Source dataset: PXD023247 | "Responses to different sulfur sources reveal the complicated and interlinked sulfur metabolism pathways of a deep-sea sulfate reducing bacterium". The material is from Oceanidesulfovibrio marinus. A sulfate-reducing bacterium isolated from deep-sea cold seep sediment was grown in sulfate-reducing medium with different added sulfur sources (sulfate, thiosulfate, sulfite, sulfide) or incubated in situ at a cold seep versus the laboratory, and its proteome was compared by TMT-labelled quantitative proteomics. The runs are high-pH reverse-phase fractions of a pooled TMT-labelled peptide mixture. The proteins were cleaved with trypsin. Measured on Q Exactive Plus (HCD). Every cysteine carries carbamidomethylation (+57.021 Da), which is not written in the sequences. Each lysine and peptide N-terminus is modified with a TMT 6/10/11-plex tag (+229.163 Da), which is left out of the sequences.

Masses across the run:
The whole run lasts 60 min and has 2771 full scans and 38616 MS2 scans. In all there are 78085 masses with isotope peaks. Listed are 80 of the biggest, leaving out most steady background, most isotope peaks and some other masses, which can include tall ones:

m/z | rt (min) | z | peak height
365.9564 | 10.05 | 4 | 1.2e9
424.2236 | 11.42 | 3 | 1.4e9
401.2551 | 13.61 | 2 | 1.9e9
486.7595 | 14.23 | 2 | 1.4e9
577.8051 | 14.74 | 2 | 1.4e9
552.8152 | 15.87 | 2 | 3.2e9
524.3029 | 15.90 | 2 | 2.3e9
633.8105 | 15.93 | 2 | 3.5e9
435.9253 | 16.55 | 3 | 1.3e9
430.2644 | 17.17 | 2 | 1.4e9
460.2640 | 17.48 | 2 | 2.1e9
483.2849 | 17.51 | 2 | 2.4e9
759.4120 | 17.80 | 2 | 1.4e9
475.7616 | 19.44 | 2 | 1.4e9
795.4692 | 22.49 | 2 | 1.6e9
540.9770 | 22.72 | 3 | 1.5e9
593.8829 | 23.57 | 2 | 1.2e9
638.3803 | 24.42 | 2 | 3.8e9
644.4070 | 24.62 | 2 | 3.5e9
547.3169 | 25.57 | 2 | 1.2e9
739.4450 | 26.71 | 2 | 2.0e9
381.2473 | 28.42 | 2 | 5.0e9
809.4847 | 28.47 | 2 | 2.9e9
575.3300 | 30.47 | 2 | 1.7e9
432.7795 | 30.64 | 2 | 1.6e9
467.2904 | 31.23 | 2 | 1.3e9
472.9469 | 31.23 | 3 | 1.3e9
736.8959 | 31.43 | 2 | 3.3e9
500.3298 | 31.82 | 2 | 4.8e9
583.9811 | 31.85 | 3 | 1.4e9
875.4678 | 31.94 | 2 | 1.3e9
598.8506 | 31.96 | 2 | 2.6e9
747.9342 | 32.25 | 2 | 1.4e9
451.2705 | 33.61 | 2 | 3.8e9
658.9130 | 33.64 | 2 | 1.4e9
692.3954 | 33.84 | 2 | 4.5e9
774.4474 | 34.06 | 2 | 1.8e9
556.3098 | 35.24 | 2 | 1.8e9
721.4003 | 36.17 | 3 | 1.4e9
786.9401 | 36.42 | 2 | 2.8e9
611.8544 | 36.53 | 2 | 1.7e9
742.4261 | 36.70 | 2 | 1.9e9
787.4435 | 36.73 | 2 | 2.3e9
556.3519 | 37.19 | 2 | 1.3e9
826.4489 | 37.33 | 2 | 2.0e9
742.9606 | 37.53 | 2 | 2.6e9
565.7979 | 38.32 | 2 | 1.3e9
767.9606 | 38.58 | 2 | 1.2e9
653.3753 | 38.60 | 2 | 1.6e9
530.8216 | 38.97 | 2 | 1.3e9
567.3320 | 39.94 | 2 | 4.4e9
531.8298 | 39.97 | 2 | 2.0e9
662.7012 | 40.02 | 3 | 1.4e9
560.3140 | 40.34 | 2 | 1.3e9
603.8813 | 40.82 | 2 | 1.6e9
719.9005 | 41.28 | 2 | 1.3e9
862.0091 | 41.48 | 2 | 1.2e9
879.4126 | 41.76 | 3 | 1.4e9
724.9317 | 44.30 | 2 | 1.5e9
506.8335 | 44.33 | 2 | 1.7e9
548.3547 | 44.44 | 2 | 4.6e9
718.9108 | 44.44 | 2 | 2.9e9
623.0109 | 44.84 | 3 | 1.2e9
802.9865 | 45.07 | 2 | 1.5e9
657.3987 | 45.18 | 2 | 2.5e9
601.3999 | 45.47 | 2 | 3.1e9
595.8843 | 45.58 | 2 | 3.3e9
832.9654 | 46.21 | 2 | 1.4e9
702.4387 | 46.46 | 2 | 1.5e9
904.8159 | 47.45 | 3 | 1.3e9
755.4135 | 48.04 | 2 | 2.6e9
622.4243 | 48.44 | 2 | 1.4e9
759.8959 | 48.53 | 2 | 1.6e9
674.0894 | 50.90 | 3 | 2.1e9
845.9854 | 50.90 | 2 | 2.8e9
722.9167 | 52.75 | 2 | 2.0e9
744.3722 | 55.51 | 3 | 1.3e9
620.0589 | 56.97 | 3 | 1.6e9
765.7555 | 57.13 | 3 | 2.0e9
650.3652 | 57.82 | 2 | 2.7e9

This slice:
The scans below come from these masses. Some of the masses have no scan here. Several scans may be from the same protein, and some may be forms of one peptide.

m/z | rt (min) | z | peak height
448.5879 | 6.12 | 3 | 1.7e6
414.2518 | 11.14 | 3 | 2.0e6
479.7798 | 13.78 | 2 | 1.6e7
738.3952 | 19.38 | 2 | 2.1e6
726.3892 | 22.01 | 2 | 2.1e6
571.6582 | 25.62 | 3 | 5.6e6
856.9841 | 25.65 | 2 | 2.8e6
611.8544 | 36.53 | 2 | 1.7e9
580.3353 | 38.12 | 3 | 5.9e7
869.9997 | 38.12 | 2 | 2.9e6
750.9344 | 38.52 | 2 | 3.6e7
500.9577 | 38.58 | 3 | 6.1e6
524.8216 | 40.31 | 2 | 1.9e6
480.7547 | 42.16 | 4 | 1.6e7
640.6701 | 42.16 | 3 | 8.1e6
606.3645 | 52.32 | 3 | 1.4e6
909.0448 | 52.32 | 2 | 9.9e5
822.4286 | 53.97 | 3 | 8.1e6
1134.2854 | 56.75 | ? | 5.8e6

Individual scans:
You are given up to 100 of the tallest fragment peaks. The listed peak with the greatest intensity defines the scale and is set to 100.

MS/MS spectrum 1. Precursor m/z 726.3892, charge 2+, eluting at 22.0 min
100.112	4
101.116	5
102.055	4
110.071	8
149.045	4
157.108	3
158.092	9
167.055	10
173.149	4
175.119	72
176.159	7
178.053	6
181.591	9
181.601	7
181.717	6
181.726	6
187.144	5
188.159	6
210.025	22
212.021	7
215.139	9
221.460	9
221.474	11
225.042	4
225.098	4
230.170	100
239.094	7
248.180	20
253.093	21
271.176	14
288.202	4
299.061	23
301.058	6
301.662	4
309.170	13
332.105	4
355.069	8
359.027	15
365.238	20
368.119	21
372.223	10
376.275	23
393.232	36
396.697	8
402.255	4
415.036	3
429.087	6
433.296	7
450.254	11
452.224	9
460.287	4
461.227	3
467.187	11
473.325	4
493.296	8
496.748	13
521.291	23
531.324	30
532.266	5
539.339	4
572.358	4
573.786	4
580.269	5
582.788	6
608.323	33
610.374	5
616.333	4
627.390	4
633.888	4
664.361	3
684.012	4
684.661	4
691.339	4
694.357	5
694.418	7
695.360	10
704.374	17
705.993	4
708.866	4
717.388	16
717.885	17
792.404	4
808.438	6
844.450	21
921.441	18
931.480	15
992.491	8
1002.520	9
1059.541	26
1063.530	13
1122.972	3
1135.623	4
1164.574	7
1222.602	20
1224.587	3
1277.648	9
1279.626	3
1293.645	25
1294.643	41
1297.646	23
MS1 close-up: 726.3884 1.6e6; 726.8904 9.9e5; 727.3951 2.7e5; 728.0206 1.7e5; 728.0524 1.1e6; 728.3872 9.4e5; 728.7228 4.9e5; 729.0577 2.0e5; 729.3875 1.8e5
Top hit: YGASPSEAATLR
ID confidence: almost certain
From: Phenylacetate--CoA ligase family protein (E8L03_11910, A0ABX6NH95)
Assignments:
- 102.055: imm. E
- 157.108: y1-18
- 158.092: y1-17
- 175.119: y1
- 230.170: whole tag
- 271.176: y2-17
- 288.202: y2
- 365.238: a1
- 372.223: y3-17
- 393.232: b1
- 450.254: b2
- 460.287: y4
- 493.296: a3
- 521.291: b3
- 531.324: y5
- 608.323: b4
- 717.388: p-18^2
- 717.885: p-18^2 13C
- 792.404: b6
- 844.450: y8
- 921.441: b7
- 931.480: y9
- 992.491: b8
- 1002.520: y10
- 1059.541: y11
- 1063.530: b9
- 1164.574: b10
- 1277.648: b11

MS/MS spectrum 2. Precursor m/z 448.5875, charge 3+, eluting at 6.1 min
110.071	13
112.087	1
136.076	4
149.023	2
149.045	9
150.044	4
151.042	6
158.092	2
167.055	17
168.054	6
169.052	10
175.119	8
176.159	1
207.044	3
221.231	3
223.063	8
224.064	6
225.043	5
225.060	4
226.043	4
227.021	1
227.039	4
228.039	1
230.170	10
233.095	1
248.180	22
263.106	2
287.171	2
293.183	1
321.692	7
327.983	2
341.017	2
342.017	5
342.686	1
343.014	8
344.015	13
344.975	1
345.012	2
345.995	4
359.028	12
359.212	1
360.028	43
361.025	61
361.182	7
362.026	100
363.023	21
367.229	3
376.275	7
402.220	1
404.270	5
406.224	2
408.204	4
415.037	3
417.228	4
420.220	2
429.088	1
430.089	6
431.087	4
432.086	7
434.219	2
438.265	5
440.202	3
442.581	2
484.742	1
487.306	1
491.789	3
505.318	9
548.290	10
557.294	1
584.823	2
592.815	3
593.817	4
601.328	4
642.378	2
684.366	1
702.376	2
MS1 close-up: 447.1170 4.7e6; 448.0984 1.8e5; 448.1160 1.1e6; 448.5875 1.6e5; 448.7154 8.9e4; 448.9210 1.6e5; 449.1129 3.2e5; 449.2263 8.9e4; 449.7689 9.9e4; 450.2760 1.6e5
Top hit: HAYTHEK
ID confidence: highly likely
From: NADH-quinone oxidoreductase subunit N (nuoN, A0A6P1ZN93)
Assignments:
- 110.071: imm. H
- 136.076: imm. Y
- 230.170: whole tag
- 321.692: y3^2
- 342.686: b4-18^2
- 367.229: b1
- 376.275: y1
- 420.220: b5^2
- 438.265: b2
- 442.581: p-18^3
- 484.742: b6^2
- 487.306: y2-18
- 505.318: y2
- 601.328: b3
- 642.378: y3
- 684.366: b4-18
- 702.376: b4

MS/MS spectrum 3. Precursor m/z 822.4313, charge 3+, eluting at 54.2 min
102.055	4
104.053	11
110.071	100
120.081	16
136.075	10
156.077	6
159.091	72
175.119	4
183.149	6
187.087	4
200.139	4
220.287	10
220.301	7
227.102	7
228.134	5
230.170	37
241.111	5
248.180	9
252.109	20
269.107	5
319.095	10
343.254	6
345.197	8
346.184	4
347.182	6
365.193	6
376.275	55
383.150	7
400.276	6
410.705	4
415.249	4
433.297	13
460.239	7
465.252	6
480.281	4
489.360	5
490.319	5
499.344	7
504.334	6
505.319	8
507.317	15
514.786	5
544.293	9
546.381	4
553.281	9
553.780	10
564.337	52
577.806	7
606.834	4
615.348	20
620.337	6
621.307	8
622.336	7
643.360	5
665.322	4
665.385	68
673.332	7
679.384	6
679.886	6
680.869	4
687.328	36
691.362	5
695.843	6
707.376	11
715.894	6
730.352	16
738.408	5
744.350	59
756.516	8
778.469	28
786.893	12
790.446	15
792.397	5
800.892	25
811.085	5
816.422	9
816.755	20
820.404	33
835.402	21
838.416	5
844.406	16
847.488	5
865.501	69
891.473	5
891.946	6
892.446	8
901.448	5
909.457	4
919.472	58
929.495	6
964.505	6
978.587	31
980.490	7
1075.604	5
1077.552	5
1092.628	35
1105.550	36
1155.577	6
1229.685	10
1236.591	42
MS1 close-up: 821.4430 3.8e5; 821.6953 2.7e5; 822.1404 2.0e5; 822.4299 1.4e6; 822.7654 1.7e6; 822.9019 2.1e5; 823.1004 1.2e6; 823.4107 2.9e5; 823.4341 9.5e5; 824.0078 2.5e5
Top hit: GQEFEVWMHNLSLTGMK
ID confidence: almost certain
From: PilZ domain-containing protein (DQK91_14570, A0A6P1ZFC7)
Assignments:
- 102.055: imm. E
- 104.053: imm. M
- 110.071: imm. H
- 120.081: imm. F
- 159.091: imm. W
- 200.139: int. NL-28
- 228.134: int. NL
- 230.170: whole tag
- 241.111: int. MH-28
- 252.109: int. HN
- 269.107: int. MH
- 365.193: int. HNL
- 376.275: y1
- 383.150: int. MHN
- 415.249: b2
- 507.317: y2
- 544.293: b3
- 564.337: y3
- 606.834: y9-17^2
- 615.348: y9^2
- 665.385: y4
- 680.869: y10^2
- 687.328: b9^2
- 691.362: b4
- 744.350: b10^2
- 778.469: y5
- 800.892: b11^2
- 816.422: p-18^3
- 816.755: p-17^3
- 820.404: b5
- 835.402: b12-18^2
- 844.406: b12^2
- 847.488: y6-18
- 865.501: y6
- 891.473: a6
- 891.946: b13-18^2
- 892.446: b13-18^2 13C
- 919.472: b6
- 978.587: y7
- 1075.604: y8-17
- 1077.552: a7
- 1092.628: y8
- 1105.550: b7
- 1229.685: y9
- 1236.591: b8
Another precursor seems to contribute: VAPM(+15.99)LGDVSGALEAAMSDEK [z=3] - b2 400.276, y2 505.319, y4 707.376, y5 838.416, y6 909.457, b7 929.495, y7 980.490

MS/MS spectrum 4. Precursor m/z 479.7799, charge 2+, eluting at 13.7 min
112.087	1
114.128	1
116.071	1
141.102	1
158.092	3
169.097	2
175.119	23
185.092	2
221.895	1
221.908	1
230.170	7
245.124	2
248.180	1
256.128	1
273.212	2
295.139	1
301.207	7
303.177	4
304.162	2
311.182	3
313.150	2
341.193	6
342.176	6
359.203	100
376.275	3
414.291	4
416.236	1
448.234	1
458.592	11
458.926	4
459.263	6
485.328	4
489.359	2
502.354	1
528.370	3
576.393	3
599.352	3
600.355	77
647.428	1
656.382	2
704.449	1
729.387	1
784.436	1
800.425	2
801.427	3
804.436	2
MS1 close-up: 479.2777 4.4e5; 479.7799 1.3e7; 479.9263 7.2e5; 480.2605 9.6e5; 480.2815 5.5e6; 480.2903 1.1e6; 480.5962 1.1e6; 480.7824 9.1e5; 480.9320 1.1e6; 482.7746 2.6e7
Top hit: ALADPSR
ID confidence: about even
From: ArsR family transcriptional regulator (DQK91_20080, A0A6P1ZAM6), if the peptide is right
Assignments:
- 112.087: imm. R-17
- 158.092: y1-17
- 175.119: y1
- 185.092: int. PS
- 230.170: whole tag
- 245.124: y2-17
- 273.212: a1
- 301.207: b1
- 341.193: y3-18
- 342.176: y3-17
- 359.203: y3
- 414.291: b2
- 485.328: b3
- 600.355: b4
- 784.436: b6

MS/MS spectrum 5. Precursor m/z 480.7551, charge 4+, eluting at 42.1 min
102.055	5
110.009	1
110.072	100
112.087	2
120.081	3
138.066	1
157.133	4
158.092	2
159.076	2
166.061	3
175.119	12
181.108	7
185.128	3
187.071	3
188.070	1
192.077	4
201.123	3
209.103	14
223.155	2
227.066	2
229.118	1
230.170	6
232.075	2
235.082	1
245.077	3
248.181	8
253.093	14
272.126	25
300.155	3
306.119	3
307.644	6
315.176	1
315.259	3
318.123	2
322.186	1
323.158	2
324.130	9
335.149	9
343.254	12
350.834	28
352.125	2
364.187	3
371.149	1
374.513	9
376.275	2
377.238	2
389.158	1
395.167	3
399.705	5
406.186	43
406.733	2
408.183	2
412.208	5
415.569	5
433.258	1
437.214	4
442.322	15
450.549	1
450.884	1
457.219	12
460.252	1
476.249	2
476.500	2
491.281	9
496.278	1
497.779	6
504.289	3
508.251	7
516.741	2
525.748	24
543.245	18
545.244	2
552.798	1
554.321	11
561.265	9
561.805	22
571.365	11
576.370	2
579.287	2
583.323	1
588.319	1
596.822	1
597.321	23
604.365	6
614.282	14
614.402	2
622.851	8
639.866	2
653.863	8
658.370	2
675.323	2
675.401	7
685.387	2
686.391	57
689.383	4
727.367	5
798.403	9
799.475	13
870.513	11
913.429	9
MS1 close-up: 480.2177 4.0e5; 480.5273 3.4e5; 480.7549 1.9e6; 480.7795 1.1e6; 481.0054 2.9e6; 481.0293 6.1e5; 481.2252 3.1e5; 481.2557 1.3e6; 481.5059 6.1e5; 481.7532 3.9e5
Top hit: LVEDLAHDALAHACR
ID confidence: almost certain
From: Cobalt-precorrin-5B C(1)-methyltransferase (cbiD, A0A6P1ZG41)
Assignments:
- 102.055: imm. E
- 110.072: imm. H
- 112.087: imm. R-17
- 157.133: int. LA-28
- 158.092: y1-17
- 159.076: int. DA-28
- 175.119: y1
- 181.108: int. AH-28
- 185.128: int. LA
- 187.071: int. DA
- 201.123: int. VE-28
- 209.103: int. AH
- 227.066: int. ED-18
- 229.118: int. VE
- 230.170: whole tag
- 232.075: int. AC
- 245.077: int. ED
- 253.093: int. HD
- 272.126: y4^2
- 300.155: int. DLA
- 307.644: y5^2
- 315.259: a1
- 318.123: y2-17
- 322.186: int. LAH
- 324.130: int. AHD
- 335.149: y2
- 343.254: b1
- 350.834: y9^3
- 364.187: y6^2
- 374.513: y10^3
- 389.158: y3-17
- 395.167: int. AHDA
- 399.705: y7^2
- 406.186: y3
- 412.208: y11^3
- 437.214: int. DLAH
- 442.322: b2
- 450.549: y12^3
- 450.884: y12^3 13C
- 457.219: y8^2
- 476.249: p-18^4
- 476.500: p-17^4
- 504.289: b7^2
- 516.741: y9-18^2
- 525.748: y9^2
- 543.245: y4
- 552.798: b8-18^2
- 561.265: y10^2
- 561.805: b8^2
- 571.365: b3
- 588.319: b9-18^2
- 597.321: b9^2
- 614.282: y5
- 653.863: b10^2
- 675.323: y12^2
- 686.391: b4
- 689.383: b11^2
- 727.367: y6
- 798.403: y7
- 799.475: b5
- 870.513: b6
- 913.429: y8

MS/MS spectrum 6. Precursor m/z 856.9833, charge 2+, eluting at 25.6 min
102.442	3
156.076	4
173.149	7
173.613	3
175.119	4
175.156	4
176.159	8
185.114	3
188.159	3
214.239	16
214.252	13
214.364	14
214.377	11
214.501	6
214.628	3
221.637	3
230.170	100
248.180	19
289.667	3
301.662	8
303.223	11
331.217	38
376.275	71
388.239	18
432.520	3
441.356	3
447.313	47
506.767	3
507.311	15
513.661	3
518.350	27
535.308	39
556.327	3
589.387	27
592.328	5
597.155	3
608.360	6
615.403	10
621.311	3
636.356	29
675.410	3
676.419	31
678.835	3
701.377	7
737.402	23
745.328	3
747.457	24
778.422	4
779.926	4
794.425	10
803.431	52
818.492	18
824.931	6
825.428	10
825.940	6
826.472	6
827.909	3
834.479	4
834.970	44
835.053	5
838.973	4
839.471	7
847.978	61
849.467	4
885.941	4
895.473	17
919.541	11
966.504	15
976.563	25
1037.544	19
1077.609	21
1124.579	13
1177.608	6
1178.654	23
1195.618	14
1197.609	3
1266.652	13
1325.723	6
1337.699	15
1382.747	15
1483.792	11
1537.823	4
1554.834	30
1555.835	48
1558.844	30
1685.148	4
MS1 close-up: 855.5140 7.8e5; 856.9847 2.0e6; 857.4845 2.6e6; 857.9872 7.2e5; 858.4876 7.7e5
Top hit: TGFTTGTAASAAAK
ID confidence: almost certain
From: Cobalt-precorrin-5B C(1)-methyltransferase (cbiD, A0A6P1ZG41)
Assignments:
- 230.170: whole tag
- 303.223: a1
- 331.217: b1
- 376.275: y1
- 388.239: b2
- 447.313: y2
- 507.311: a3
- 518.350: y3
- 535.308: b3
- 589.387: y4
- 608.360: a4
- 636.356: b4
- 676.419: y5
- 737.402: b5
- 747.457: y6
- 794.425: b6
- 818.492: y7
- 847.978: p-18^2
- 895.473: b7
- 919.541: y8
- 966.504: b8
- 976.563: y9
- 1037.544: b9
- 1077.609: y10
- 1124.579: b10
- 1177.608: b11-18
- 1178.654: y11
- 1195.618: b11
- 1266.652: b12
- 1325.723: y12
- 1337.699: b13
- 1382.747: y13

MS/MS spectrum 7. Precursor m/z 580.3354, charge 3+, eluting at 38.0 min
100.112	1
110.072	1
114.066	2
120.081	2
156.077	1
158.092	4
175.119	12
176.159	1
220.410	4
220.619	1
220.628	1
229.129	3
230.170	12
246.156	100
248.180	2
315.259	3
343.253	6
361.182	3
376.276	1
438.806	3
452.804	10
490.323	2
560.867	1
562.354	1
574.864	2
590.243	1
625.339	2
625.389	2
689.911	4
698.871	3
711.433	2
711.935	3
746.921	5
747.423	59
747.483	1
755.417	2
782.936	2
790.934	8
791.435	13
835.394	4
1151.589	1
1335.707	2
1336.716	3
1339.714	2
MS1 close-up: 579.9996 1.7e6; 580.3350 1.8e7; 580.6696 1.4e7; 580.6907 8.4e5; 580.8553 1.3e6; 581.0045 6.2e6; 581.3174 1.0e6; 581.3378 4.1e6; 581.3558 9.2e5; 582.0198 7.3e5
Top hit: LFGKPFTEDAR
ID confidence: almost certain
From: cysteine desulfurase (DQK91_13070, A0A6P1ZGE8)
Assignments:
- 120.081: imm. F
- 158.092: y1-17
- 175.119: y1
- 229.129: y2-17
- 230.170: whole tag
- 246.156: y2
- 315.259: a1
- 343.253: b1
- 361.182: y3
- 452.804: b4^2
- 490.323: b2
- 562.354: int. FGK
- 574.864: b6^2
- 590.243: int. PFTED
- 625.339: y9^2
- 625.389: b7^2
- 689.911: b8^2
- 698.871: y10^2
- 747.423: b9^2
- 782.936: b10^2
- 835.394: y7

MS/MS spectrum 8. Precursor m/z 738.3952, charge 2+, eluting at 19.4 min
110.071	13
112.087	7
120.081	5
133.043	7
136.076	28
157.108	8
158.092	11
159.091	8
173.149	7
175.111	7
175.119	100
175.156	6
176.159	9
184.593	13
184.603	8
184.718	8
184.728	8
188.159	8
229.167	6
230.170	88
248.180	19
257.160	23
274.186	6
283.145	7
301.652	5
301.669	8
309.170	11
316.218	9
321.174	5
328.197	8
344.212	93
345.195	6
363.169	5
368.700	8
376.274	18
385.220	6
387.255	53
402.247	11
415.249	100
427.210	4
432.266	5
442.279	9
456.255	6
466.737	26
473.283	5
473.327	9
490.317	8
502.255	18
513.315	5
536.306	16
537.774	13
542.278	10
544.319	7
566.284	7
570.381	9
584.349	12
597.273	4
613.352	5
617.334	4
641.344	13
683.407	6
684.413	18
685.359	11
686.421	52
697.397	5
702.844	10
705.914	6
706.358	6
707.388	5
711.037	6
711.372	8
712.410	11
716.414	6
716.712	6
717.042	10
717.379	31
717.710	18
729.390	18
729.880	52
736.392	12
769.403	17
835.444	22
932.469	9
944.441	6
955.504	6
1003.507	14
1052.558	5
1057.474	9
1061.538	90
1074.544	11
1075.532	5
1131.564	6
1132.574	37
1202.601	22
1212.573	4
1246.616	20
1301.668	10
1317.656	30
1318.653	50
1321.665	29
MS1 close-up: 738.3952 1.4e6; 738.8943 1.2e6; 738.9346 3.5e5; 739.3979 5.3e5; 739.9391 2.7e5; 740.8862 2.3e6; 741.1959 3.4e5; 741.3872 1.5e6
Top hit: NAPEQYAAGAVR
ID confidence: almost certain
From: cysteine desulfurase (DQK91_13070, A0A6P1ZGE8)
Assignments:
- 112.087: imm. R-17
- 136.076: imm. Y
- 157.108: y1-18
- 158.092: y1-17
- 175.119: y1
- 230.170: whole tag
- 257.160: y2-17
- 274.186: y2
- 316.218: a1
- 328.197: y3-17
- 344.212: b1
- 363.169: int. QYA
- 385.220: y4-17
- 387.255: a2
- 402.247: y4
- 415.249: b2
- 456.255: y5-17
- 473.283: y5
- 544.319: y6
- 613.352: a4
- 641.344: b4
- 707.388: y7
- 729.390: p-18^2
- 729.880: p-17^2
- 769.403: b5
- 835.444: y8
- 932.469: b6
- 1003.507: b7
- 1061.538: y10
- 1074.544: b8
- 1131.564: b9
- 1132.574: y11
- 1202.601: b10
- 1301.668: b11

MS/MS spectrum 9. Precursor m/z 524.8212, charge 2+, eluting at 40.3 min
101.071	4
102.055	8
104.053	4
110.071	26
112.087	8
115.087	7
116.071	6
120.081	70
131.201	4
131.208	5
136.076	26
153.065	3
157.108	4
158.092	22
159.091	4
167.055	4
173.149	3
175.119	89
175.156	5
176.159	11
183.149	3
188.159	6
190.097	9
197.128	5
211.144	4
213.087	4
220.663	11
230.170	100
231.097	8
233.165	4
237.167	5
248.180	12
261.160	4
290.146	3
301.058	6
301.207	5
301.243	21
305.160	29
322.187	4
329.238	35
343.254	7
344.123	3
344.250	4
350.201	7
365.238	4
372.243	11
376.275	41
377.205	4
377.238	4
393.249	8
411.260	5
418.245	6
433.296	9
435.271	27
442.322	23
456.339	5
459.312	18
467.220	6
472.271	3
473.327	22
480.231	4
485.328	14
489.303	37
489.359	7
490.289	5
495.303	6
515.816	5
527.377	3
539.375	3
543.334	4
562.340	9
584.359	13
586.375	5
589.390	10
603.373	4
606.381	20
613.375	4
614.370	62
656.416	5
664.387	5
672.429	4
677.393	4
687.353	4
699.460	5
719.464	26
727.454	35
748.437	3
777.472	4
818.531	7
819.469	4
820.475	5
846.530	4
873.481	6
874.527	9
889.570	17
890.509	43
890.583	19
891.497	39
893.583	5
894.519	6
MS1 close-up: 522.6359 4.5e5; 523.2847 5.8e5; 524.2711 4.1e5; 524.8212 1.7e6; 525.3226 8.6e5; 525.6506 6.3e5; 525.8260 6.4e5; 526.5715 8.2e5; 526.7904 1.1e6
Top hit: AAIELFR
ID confidence: more likely than not
Competing matches: AAILEFR (less likely)
Two adjacent residues could be the other way round.
Assignments (best match):
- 102.055: imm. E
- 112.087: imm. R-17
- 120.081: imm. F
- 157.108: y1-18
- 158.092: y1-17
- 175.119: y1
- 230.170: whole tag
- 301.207: b1
- 305.160: y2-17
- 322.187: y2
- 344.250: a2
- 372.243: b2
- 418.245: y3-17
- 435.271: y3
- 485.328: b3
- 515.816: p-18^2
- 586.375: a4
- 614.370: b4
- 677.393: y5
- 699.460: a5
- 727.454: b5
- 748.437: y6
- 846.530: a6
- 874.527: b6

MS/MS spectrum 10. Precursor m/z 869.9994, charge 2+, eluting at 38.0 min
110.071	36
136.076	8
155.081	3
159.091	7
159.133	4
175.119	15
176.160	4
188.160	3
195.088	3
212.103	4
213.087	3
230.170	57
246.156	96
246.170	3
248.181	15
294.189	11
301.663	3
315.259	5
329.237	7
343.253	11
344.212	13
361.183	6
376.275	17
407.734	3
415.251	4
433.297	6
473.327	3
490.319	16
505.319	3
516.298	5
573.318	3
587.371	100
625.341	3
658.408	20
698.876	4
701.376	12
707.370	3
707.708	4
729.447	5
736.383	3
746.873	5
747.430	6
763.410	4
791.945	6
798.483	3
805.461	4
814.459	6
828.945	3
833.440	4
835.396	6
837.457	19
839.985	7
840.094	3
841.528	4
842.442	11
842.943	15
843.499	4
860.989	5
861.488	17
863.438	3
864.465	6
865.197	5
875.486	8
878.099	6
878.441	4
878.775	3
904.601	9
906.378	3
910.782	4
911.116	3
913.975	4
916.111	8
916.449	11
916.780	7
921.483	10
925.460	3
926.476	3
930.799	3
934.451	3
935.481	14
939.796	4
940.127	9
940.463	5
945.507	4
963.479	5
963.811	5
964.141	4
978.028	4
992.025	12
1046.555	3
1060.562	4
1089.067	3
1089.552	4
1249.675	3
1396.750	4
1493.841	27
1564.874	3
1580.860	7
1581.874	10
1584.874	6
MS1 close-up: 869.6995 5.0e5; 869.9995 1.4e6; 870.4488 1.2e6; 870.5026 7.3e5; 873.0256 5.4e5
Same neutral mass as scan 7, in a different charge state and at about the same time. Recurring here: that scan's b2, b9^2, y1, y2, y3, y7, y9^2 and y10^2.
Top hit: LFGKPFTEDAR
ID confidence: almost certain
From: cysteine desulfurase (DQK91_13070, A0A6P1ZGE8)
Assignments:
- 175.119: y1
- 230.170: whole tag
- 246.156: y2
- 315.259: a1
- 343.253: b1
- 361.183: y3
- 490.319: b2
- 625.341: y9^2
- 698.876: y10^2
- 747.430: b9^2
- 835.396: y7
- 860.989: p-18^2
- 861.488: p-17^2
- 904.601: b4
- 1249.675: y9
- 1396.750: y10
- 1493.841: b9
- 1564.874: b10

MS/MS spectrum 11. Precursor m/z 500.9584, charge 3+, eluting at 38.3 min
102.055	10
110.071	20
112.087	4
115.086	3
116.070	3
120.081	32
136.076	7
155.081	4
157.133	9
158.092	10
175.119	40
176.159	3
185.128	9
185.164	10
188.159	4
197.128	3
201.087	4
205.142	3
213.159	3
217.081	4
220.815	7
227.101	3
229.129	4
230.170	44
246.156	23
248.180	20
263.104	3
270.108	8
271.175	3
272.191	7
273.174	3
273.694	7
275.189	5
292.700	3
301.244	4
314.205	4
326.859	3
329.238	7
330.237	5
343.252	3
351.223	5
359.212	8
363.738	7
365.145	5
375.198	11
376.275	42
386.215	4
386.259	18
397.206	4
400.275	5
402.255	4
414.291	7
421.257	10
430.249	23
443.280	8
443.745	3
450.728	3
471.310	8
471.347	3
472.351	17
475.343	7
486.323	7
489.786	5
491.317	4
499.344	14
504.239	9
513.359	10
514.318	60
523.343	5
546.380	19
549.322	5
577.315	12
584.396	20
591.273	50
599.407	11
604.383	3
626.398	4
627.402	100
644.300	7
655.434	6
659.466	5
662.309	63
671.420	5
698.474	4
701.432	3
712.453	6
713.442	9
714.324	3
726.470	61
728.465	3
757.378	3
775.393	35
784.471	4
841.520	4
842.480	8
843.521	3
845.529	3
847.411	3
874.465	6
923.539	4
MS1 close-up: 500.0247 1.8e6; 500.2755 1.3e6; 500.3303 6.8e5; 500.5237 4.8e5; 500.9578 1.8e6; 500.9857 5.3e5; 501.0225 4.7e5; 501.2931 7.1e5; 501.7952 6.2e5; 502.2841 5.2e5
Top hit: GVGALVIASEEAR
ID confidence: almost certain
From: cysteine desulfurase (DQK91_13070, A0A6P1ZGE8)
Assignments:
- 102.055: imm. E
- 112.087: imm. R-17
- 157.133: int. AL-28
- 158.092: y1-17
- 175.119: y1
- 185.128: int. AL
- 185.164: int. LV-28
- 201.087: int. EA
- 213.159: int. LV
- 217.081: int. SE
- 229.129: y2-17
- 230.170: whole tag
- 246.156: y2
- 375.198: y3
- 386.259: b2
- 443.280: b3
- 486.323: a4
- 504.239: y4
- 514.318: b4
- 591.273: y5
- 599.407: a5
- 627.402: b5
- 644.300: y6-18
- 662.309: y6
- 698.474: a6
- 726.470: b6
- 757.378: y7-18
- 775.393: y7
- 874.465: y8

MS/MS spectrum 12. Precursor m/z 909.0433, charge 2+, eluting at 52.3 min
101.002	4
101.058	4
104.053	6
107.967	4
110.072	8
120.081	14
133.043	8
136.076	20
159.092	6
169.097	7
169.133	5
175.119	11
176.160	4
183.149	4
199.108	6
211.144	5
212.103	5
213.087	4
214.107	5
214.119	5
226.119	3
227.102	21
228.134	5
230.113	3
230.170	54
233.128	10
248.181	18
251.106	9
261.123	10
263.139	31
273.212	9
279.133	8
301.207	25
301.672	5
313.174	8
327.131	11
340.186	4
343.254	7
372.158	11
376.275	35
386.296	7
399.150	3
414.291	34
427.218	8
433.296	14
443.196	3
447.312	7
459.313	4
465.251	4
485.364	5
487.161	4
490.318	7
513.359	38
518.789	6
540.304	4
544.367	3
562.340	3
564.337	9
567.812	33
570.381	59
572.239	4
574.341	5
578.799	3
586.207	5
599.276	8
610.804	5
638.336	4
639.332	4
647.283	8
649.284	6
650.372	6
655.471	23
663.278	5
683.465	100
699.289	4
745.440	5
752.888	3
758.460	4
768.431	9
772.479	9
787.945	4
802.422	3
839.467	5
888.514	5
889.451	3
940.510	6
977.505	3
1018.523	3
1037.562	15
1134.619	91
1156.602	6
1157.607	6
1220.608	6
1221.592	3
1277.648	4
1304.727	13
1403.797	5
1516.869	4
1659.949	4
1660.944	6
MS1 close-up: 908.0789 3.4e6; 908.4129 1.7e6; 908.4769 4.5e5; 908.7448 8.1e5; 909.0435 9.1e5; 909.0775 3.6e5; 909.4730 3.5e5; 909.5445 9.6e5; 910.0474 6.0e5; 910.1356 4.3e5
Top hit: ALVGLPPTAGFMGK
ID confidence: almost certain
From: NADH-quinone oxidoreductase subunit N (nuoN, A0A6P1ZN93)
Assignments:
- 104.053: imm. M
- 120.081: imm. F
- 183.149: int. LP-28
- 199.108: int. PT
- 211.144: int. LP
- 212.103: int. TAG-18
- 230.113: int. TAG
- 230.170: whole tag
- 273.212: a1
- 301.207: b1
- 376.275: y1
- 386.296: a2
- 414.291: b2
- 433.296: y2
- 485.364: a3
- 513.359: b3
- 564.337: y3
- 567.812: y9^2
- 570.381: b4
- 655.471: a5
- 683.465: b5
- 768.431: y5
- 839.467: y6
- 940.510: y7
- 1037.562: y8
- 1134.619: y9
- 1304.727: y11
- 1403.797: y12
- 1516.869: y13

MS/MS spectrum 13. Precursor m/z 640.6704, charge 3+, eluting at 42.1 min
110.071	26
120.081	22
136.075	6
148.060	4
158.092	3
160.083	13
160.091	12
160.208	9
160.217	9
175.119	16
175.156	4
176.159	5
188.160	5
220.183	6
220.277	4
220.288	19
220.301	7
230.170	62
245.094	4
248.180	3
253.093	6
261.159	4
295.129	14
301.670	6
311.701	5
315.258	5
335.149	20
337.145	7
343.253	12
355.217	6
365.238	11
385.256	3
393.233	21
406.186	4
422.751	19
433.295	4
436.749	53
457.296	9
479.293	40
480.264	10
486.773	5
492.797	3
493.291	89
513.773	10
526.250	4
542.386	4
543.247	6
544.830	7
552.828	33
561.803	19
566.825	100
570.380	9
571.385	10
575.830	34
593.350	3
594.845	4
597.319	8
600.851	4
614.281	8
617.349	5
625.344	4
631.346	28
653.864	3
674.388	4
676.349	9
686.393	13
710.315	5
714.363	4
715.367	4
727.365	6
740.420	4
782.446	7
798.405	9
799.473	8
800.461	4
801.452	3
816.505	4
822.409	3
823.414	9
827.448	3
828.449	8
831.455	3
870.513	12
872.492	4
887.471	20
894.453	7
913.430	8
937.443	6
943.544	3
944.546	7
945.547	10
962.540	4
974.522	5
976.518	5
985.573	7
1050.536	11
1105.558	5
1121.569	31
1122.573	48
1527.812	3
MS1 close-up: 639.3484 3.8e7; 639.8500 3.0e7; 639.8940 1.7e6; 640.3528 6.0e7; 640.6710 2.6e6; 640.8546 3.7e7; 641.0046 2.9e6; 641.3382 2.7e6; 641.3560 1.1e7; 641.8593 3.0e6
Same neutral mass as scan 5, in a different charge state and at about the same time. Recurring here: that scan's y1, y2, y3, y4, y5, y6, y7 and y8.
Top hit: LVEDLAHDALAHACR
ID confidence: almost certain
From: Cobalt-precorrin-5B C(1)-methyltransferase (cbiD, A0A6P1ZG41)
Assignments:
- 110.071: imm. H
- 158.092: y1-17
- 175.119: y1
- 230.170: whole tag
- 315.258: a1
- 335.149: y2
- 343.253: b1
- 406.186: y3
- 543.247: y4
- 561.803: b8^2
- 597.319: b9^2
- 614.281: y5
- 653.864: b10^2
- 686.393: b4
- 727.365: y6
- 798.405: y7
- 799.473: b5
- 870.513: b6
- 913.430: y8

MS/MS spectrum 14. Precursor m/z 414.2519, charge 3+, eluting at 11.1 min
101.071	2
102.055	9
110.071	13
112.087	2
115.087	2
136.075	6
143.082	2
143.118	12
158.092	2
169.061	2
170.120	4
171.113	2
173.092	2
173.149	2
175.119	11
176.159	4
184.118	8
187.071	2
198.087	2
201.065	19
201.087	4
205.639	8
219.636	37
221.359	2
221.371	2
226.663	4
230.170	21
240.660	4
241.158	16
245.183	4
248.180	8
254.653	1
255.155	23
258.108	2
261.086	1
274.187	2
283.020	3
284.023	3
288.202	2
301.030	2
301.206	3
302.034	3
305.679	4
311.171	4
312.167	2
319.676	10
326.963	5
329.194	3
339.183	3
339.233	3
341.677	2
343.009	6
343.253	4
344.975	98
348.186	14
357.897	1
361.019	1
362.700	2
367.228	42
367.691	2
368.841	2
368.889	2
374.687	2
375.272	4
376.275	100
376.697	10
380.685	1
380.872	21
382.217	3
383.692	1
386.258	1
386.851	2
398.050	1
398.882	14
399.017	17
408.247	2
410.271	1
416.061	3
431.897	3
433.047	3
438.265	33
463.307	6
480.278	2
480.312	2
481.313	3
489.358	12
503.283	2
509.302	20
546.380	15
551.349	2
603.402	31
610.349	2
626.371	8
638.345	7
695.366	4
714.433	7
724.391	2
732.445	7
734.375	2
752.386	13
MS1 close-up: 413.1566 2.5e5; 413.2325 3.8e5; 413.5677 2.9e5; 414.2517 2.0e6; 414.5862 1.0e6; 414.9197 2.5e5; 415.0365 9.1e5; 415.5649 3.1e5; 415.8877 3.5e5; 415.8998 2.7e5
Top hit: HAAEGGIK
ID confidence: almost certain
From: NADH-quinone oxidoreductase subunit N (nuoN, A0A6P1ZN93)
Assignments:
- 102.055: imm. E
- 110.071: imm. H
- 115.087: int. AA-28
- 143.082: int. AA
- 143.118: int. GI-28
- 169.061: int. EG-18
- 171.113: int. GI
- 173.092: int. AE-28
- 184.118: b1^2
- 187.071: int. EG
- 201.087: int. AE
- 219.636: b2^2
- 230.170: whole tag
- 245.183: y2^2
- 255.155: b3^2
- 258.108: int. AEG
- 319.676: b4^2
- 339.183: b5-18^2
- 339.233: a1
- 348.186: b5^2
- 367.228: b1
- 367.691: b6-18^2
- 376.275: y1
- 376.697: b6^2
- 408.247: p-18^3
- 410.271: a2
- 438.265: b2
- 489.358: y2
- 509.302: b3
- 546.380: y3
- 603.402: y4
- 610.349: a4
- 638.345: b4
- 695.366: b5
- 714.433: y5-18
- 724.391: a6
- 732.445: y5
- 734.375: b6-18
- 752.386: b6

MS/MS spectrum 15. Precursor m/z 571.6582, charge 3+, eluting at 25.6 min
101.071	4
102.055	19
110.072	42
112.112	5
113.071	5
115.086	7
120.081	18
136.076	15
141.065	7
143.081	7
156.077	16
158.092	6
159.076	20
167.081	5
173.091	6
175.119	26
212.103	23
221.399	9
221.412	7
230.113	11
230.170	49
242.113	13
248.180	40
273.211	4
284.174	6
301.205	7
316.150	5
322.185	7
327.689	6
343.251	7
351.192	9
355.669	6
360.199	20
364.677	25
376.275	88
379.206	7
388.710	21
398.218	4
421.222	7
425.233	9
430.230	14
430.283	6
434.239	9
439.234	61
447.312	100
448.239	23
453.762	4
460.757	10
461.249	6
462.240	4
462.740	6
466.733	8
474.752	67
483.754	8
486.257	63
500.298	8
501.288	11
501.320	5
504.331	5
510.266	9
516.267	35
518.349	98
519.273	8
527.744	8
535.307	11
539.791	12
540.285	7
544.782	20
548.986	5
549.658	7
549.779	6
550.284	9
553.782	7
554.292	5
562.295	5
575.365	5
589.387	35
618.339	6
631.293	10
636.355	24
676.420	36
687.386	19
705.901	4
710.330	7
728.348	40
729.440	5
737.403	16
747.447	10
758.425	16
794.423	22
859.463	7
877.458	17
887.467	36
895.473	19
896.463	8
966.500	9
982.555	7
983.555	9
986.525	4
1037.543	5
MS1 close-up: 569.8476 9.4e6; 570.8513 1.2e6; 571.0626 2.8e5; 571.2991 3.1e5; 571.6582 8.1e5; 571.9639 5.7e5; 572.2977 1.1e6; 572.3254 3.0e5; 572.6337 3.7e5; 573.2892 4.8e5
The same neutral mass as scan 6, in a different charge state and at about the same time. Shared peaks include that scan's b7, b8, b9, y1, y2, y3, y4 and y5.
Top hit: TGFTTGTAASAAAK
ID confidence: almost certain
From: Cobalt-precorrin-5B C(1)-methyltransferase (cbiD, A0A6P1ZG41)
Assignments:
- 120.081: imm. F
- 212.103: int. GTA-18
- 230.113: int. GTA
- 230.170: whole tag
- 376.275: y1
- 430.283: y2-17
- 447.312: y2
- 501.320: y3-17
- 518.349: y3
- 535.307: b3
- 589.387: y4
- 618.339: b4-18
- 636.355: b4
- 676.420: y5
- 729.440: y6-18
- 737.403: b5
- 794.423: b6
- 877.458: b7-18
- 895.473: b7
- 966.500: b8
- 1037.543: b9
Another precursor seems to contribute: ALSEGAEVPDHFGR [z=3] - y1 175.119, y3 379.206, y4 516.267, y5 631.293, b5 687.386, y6 728.348, b6 758.425, b7 887.467

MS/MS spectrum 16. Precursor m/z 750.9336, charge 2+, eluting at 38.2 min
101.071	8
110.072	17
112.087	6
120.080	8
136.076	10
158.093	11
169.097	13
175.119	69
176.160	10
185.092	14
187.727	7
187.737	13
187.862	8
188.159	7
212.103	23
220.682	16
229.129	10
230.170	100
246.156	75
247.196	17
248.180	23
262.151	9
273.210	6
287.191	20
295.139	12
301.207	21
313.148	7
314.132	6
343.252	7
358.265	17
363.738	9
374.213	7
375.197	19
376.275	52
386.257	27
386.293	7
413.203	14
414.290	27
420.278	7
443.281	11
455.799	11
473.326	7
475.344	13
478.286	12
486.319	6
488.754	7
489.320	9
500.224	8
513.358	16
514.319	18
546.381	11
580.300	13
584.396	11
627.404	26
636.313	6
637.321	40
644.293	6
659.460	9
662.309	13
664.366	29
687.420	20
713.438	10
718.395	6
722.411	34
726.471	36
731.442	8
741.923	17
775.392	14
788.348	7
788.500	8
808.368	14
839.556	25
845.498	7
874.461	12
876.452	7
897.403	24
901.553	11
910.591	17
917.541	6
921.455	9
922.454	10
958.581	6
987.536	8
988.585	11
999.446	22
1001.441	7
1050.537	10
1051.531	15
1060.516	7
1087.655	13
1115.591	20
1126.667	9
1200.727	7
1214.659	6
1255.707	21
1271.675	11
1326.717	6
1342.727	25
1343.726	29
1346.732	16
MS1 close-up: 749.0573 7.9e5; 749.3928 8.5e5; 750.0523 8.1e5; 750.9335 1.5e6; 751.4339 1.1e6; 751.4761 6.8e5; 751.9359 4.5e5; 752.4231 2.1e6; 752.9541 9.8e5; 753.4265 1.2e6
The same neutral mass as scan 11, at another charge and at about the same time. Shared peaks include scan 11's b5, b6, y1, y2, y3, y6, y7 and y8.
Top hit: GVGALVIASEEAR
ID confidence: almost certain
From: cysteine desulfurase (DQK91_13070, A0A6P1ZGE8)
Assignments:
- 112.087: imm. R-17
- 158.093: y1-17
- 175.119: y1
- 229.129: y2-17
- 230.170: whole tag
- 246.156: y2
- 287.191: b1
- 358.265: a2
- 375.197: y3
- 386.257: b2
- 443.281: b3
- 486.319: a4
- 514.319: b4
- 627.404: b5
- 644.293: y6-18
- 662.309: y6
- 726.471: b6
- 741.923: p-18^2
- 775.392: y7
- 839.556: b7
- 874.461: y8
- 910.591: b8
- 987.536: y9
- 1115.591: y11
- 1126.667: b10
- 1214.659: y12
- 1255.707: b11

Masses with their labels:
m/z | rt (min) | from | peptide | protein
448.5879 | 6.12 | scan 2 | HAYTHEK | nuoN
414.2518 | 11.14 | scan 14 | HAAEGGIK | nuoN
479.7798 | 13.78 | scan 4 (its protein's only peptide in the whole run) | ALADPSR (uncertain) | ArsR family transcriptional regulator (A0A6P1ZAM6), if the peptide is right (rests on one peptide)
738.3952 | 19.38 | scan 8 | NAPEQYAAGAVR | cysteine desulfurase (A0A6P1ZGE8)
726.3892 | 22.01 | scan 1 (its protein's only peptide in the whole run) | YGASPSEAATLR | Phenylacetate--CoA ligase family protein (A0ABX6NH95) (rests on one peptide)
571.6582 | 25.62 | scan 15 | TGFTTGTAASAAAK | cbiD
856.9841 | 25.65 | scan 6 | TGFTTGTAASAAAK | cbiD
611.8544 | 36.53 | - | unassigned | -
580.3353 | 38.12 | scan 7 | LFGKPFTEDAR | cysteine desulfurase (A0A6P1ZGE8)
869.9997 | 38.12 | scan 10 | LFGKPFTEDAR | cysteine desulfurase (A0A6P1ZGE8)
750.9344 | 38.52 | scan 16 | GVGALVIASEEAR | cysteine desulfurase (A0A6P1ZGE8)
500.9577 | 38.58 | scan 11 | GVGALVIASEEAR | cysteine desulfurase (A0A6P1ZGE8)
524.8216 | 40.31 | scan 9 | AAIELFR (uncertain) | -
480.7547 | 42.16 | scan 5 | LVEDLAHDALAHACR | cbiD
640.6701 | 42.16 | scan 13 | LVEDLAHDALAHACR | cbiD
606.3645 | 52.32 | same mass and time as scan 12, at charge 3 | ALVGLPPTAGFMGK | nuoN
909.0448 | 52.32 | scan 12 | ALVGLPPTAGFMGK | nuoN
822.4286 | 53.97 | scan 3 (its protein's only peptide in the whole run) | GQEFEVWMHNLSLTGMK | PilZ domain-containing protein (A0A6P1ZFC7) (rests on one peptide)
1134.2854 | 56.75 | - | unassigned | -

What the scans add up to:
- Scans 2, 12 and 14: 3 peptides of NADH-quinone oxidoreductase subunit N (nuoN, A0A6P1ZN93). These scans cover residues 150-157, 373-386 and 422-428 of its 475 residues.
- Scans 5, 6, 13 and 15: 2 peptides of Cobalt-precorrin-5B C(1)-methyltransferase (cbiD, A0A6P1ZG41). These scans cover residues 9-22 and 343-357 of its 386 residues.
- Scans 7, 8, 10, 11 and 16: 3 peptides of cysteine desulfurase (DQK91_13070, A0A6P1ZGE8). These scans cover residues 211-223, 290-300 and 349-360 of its 387 residues.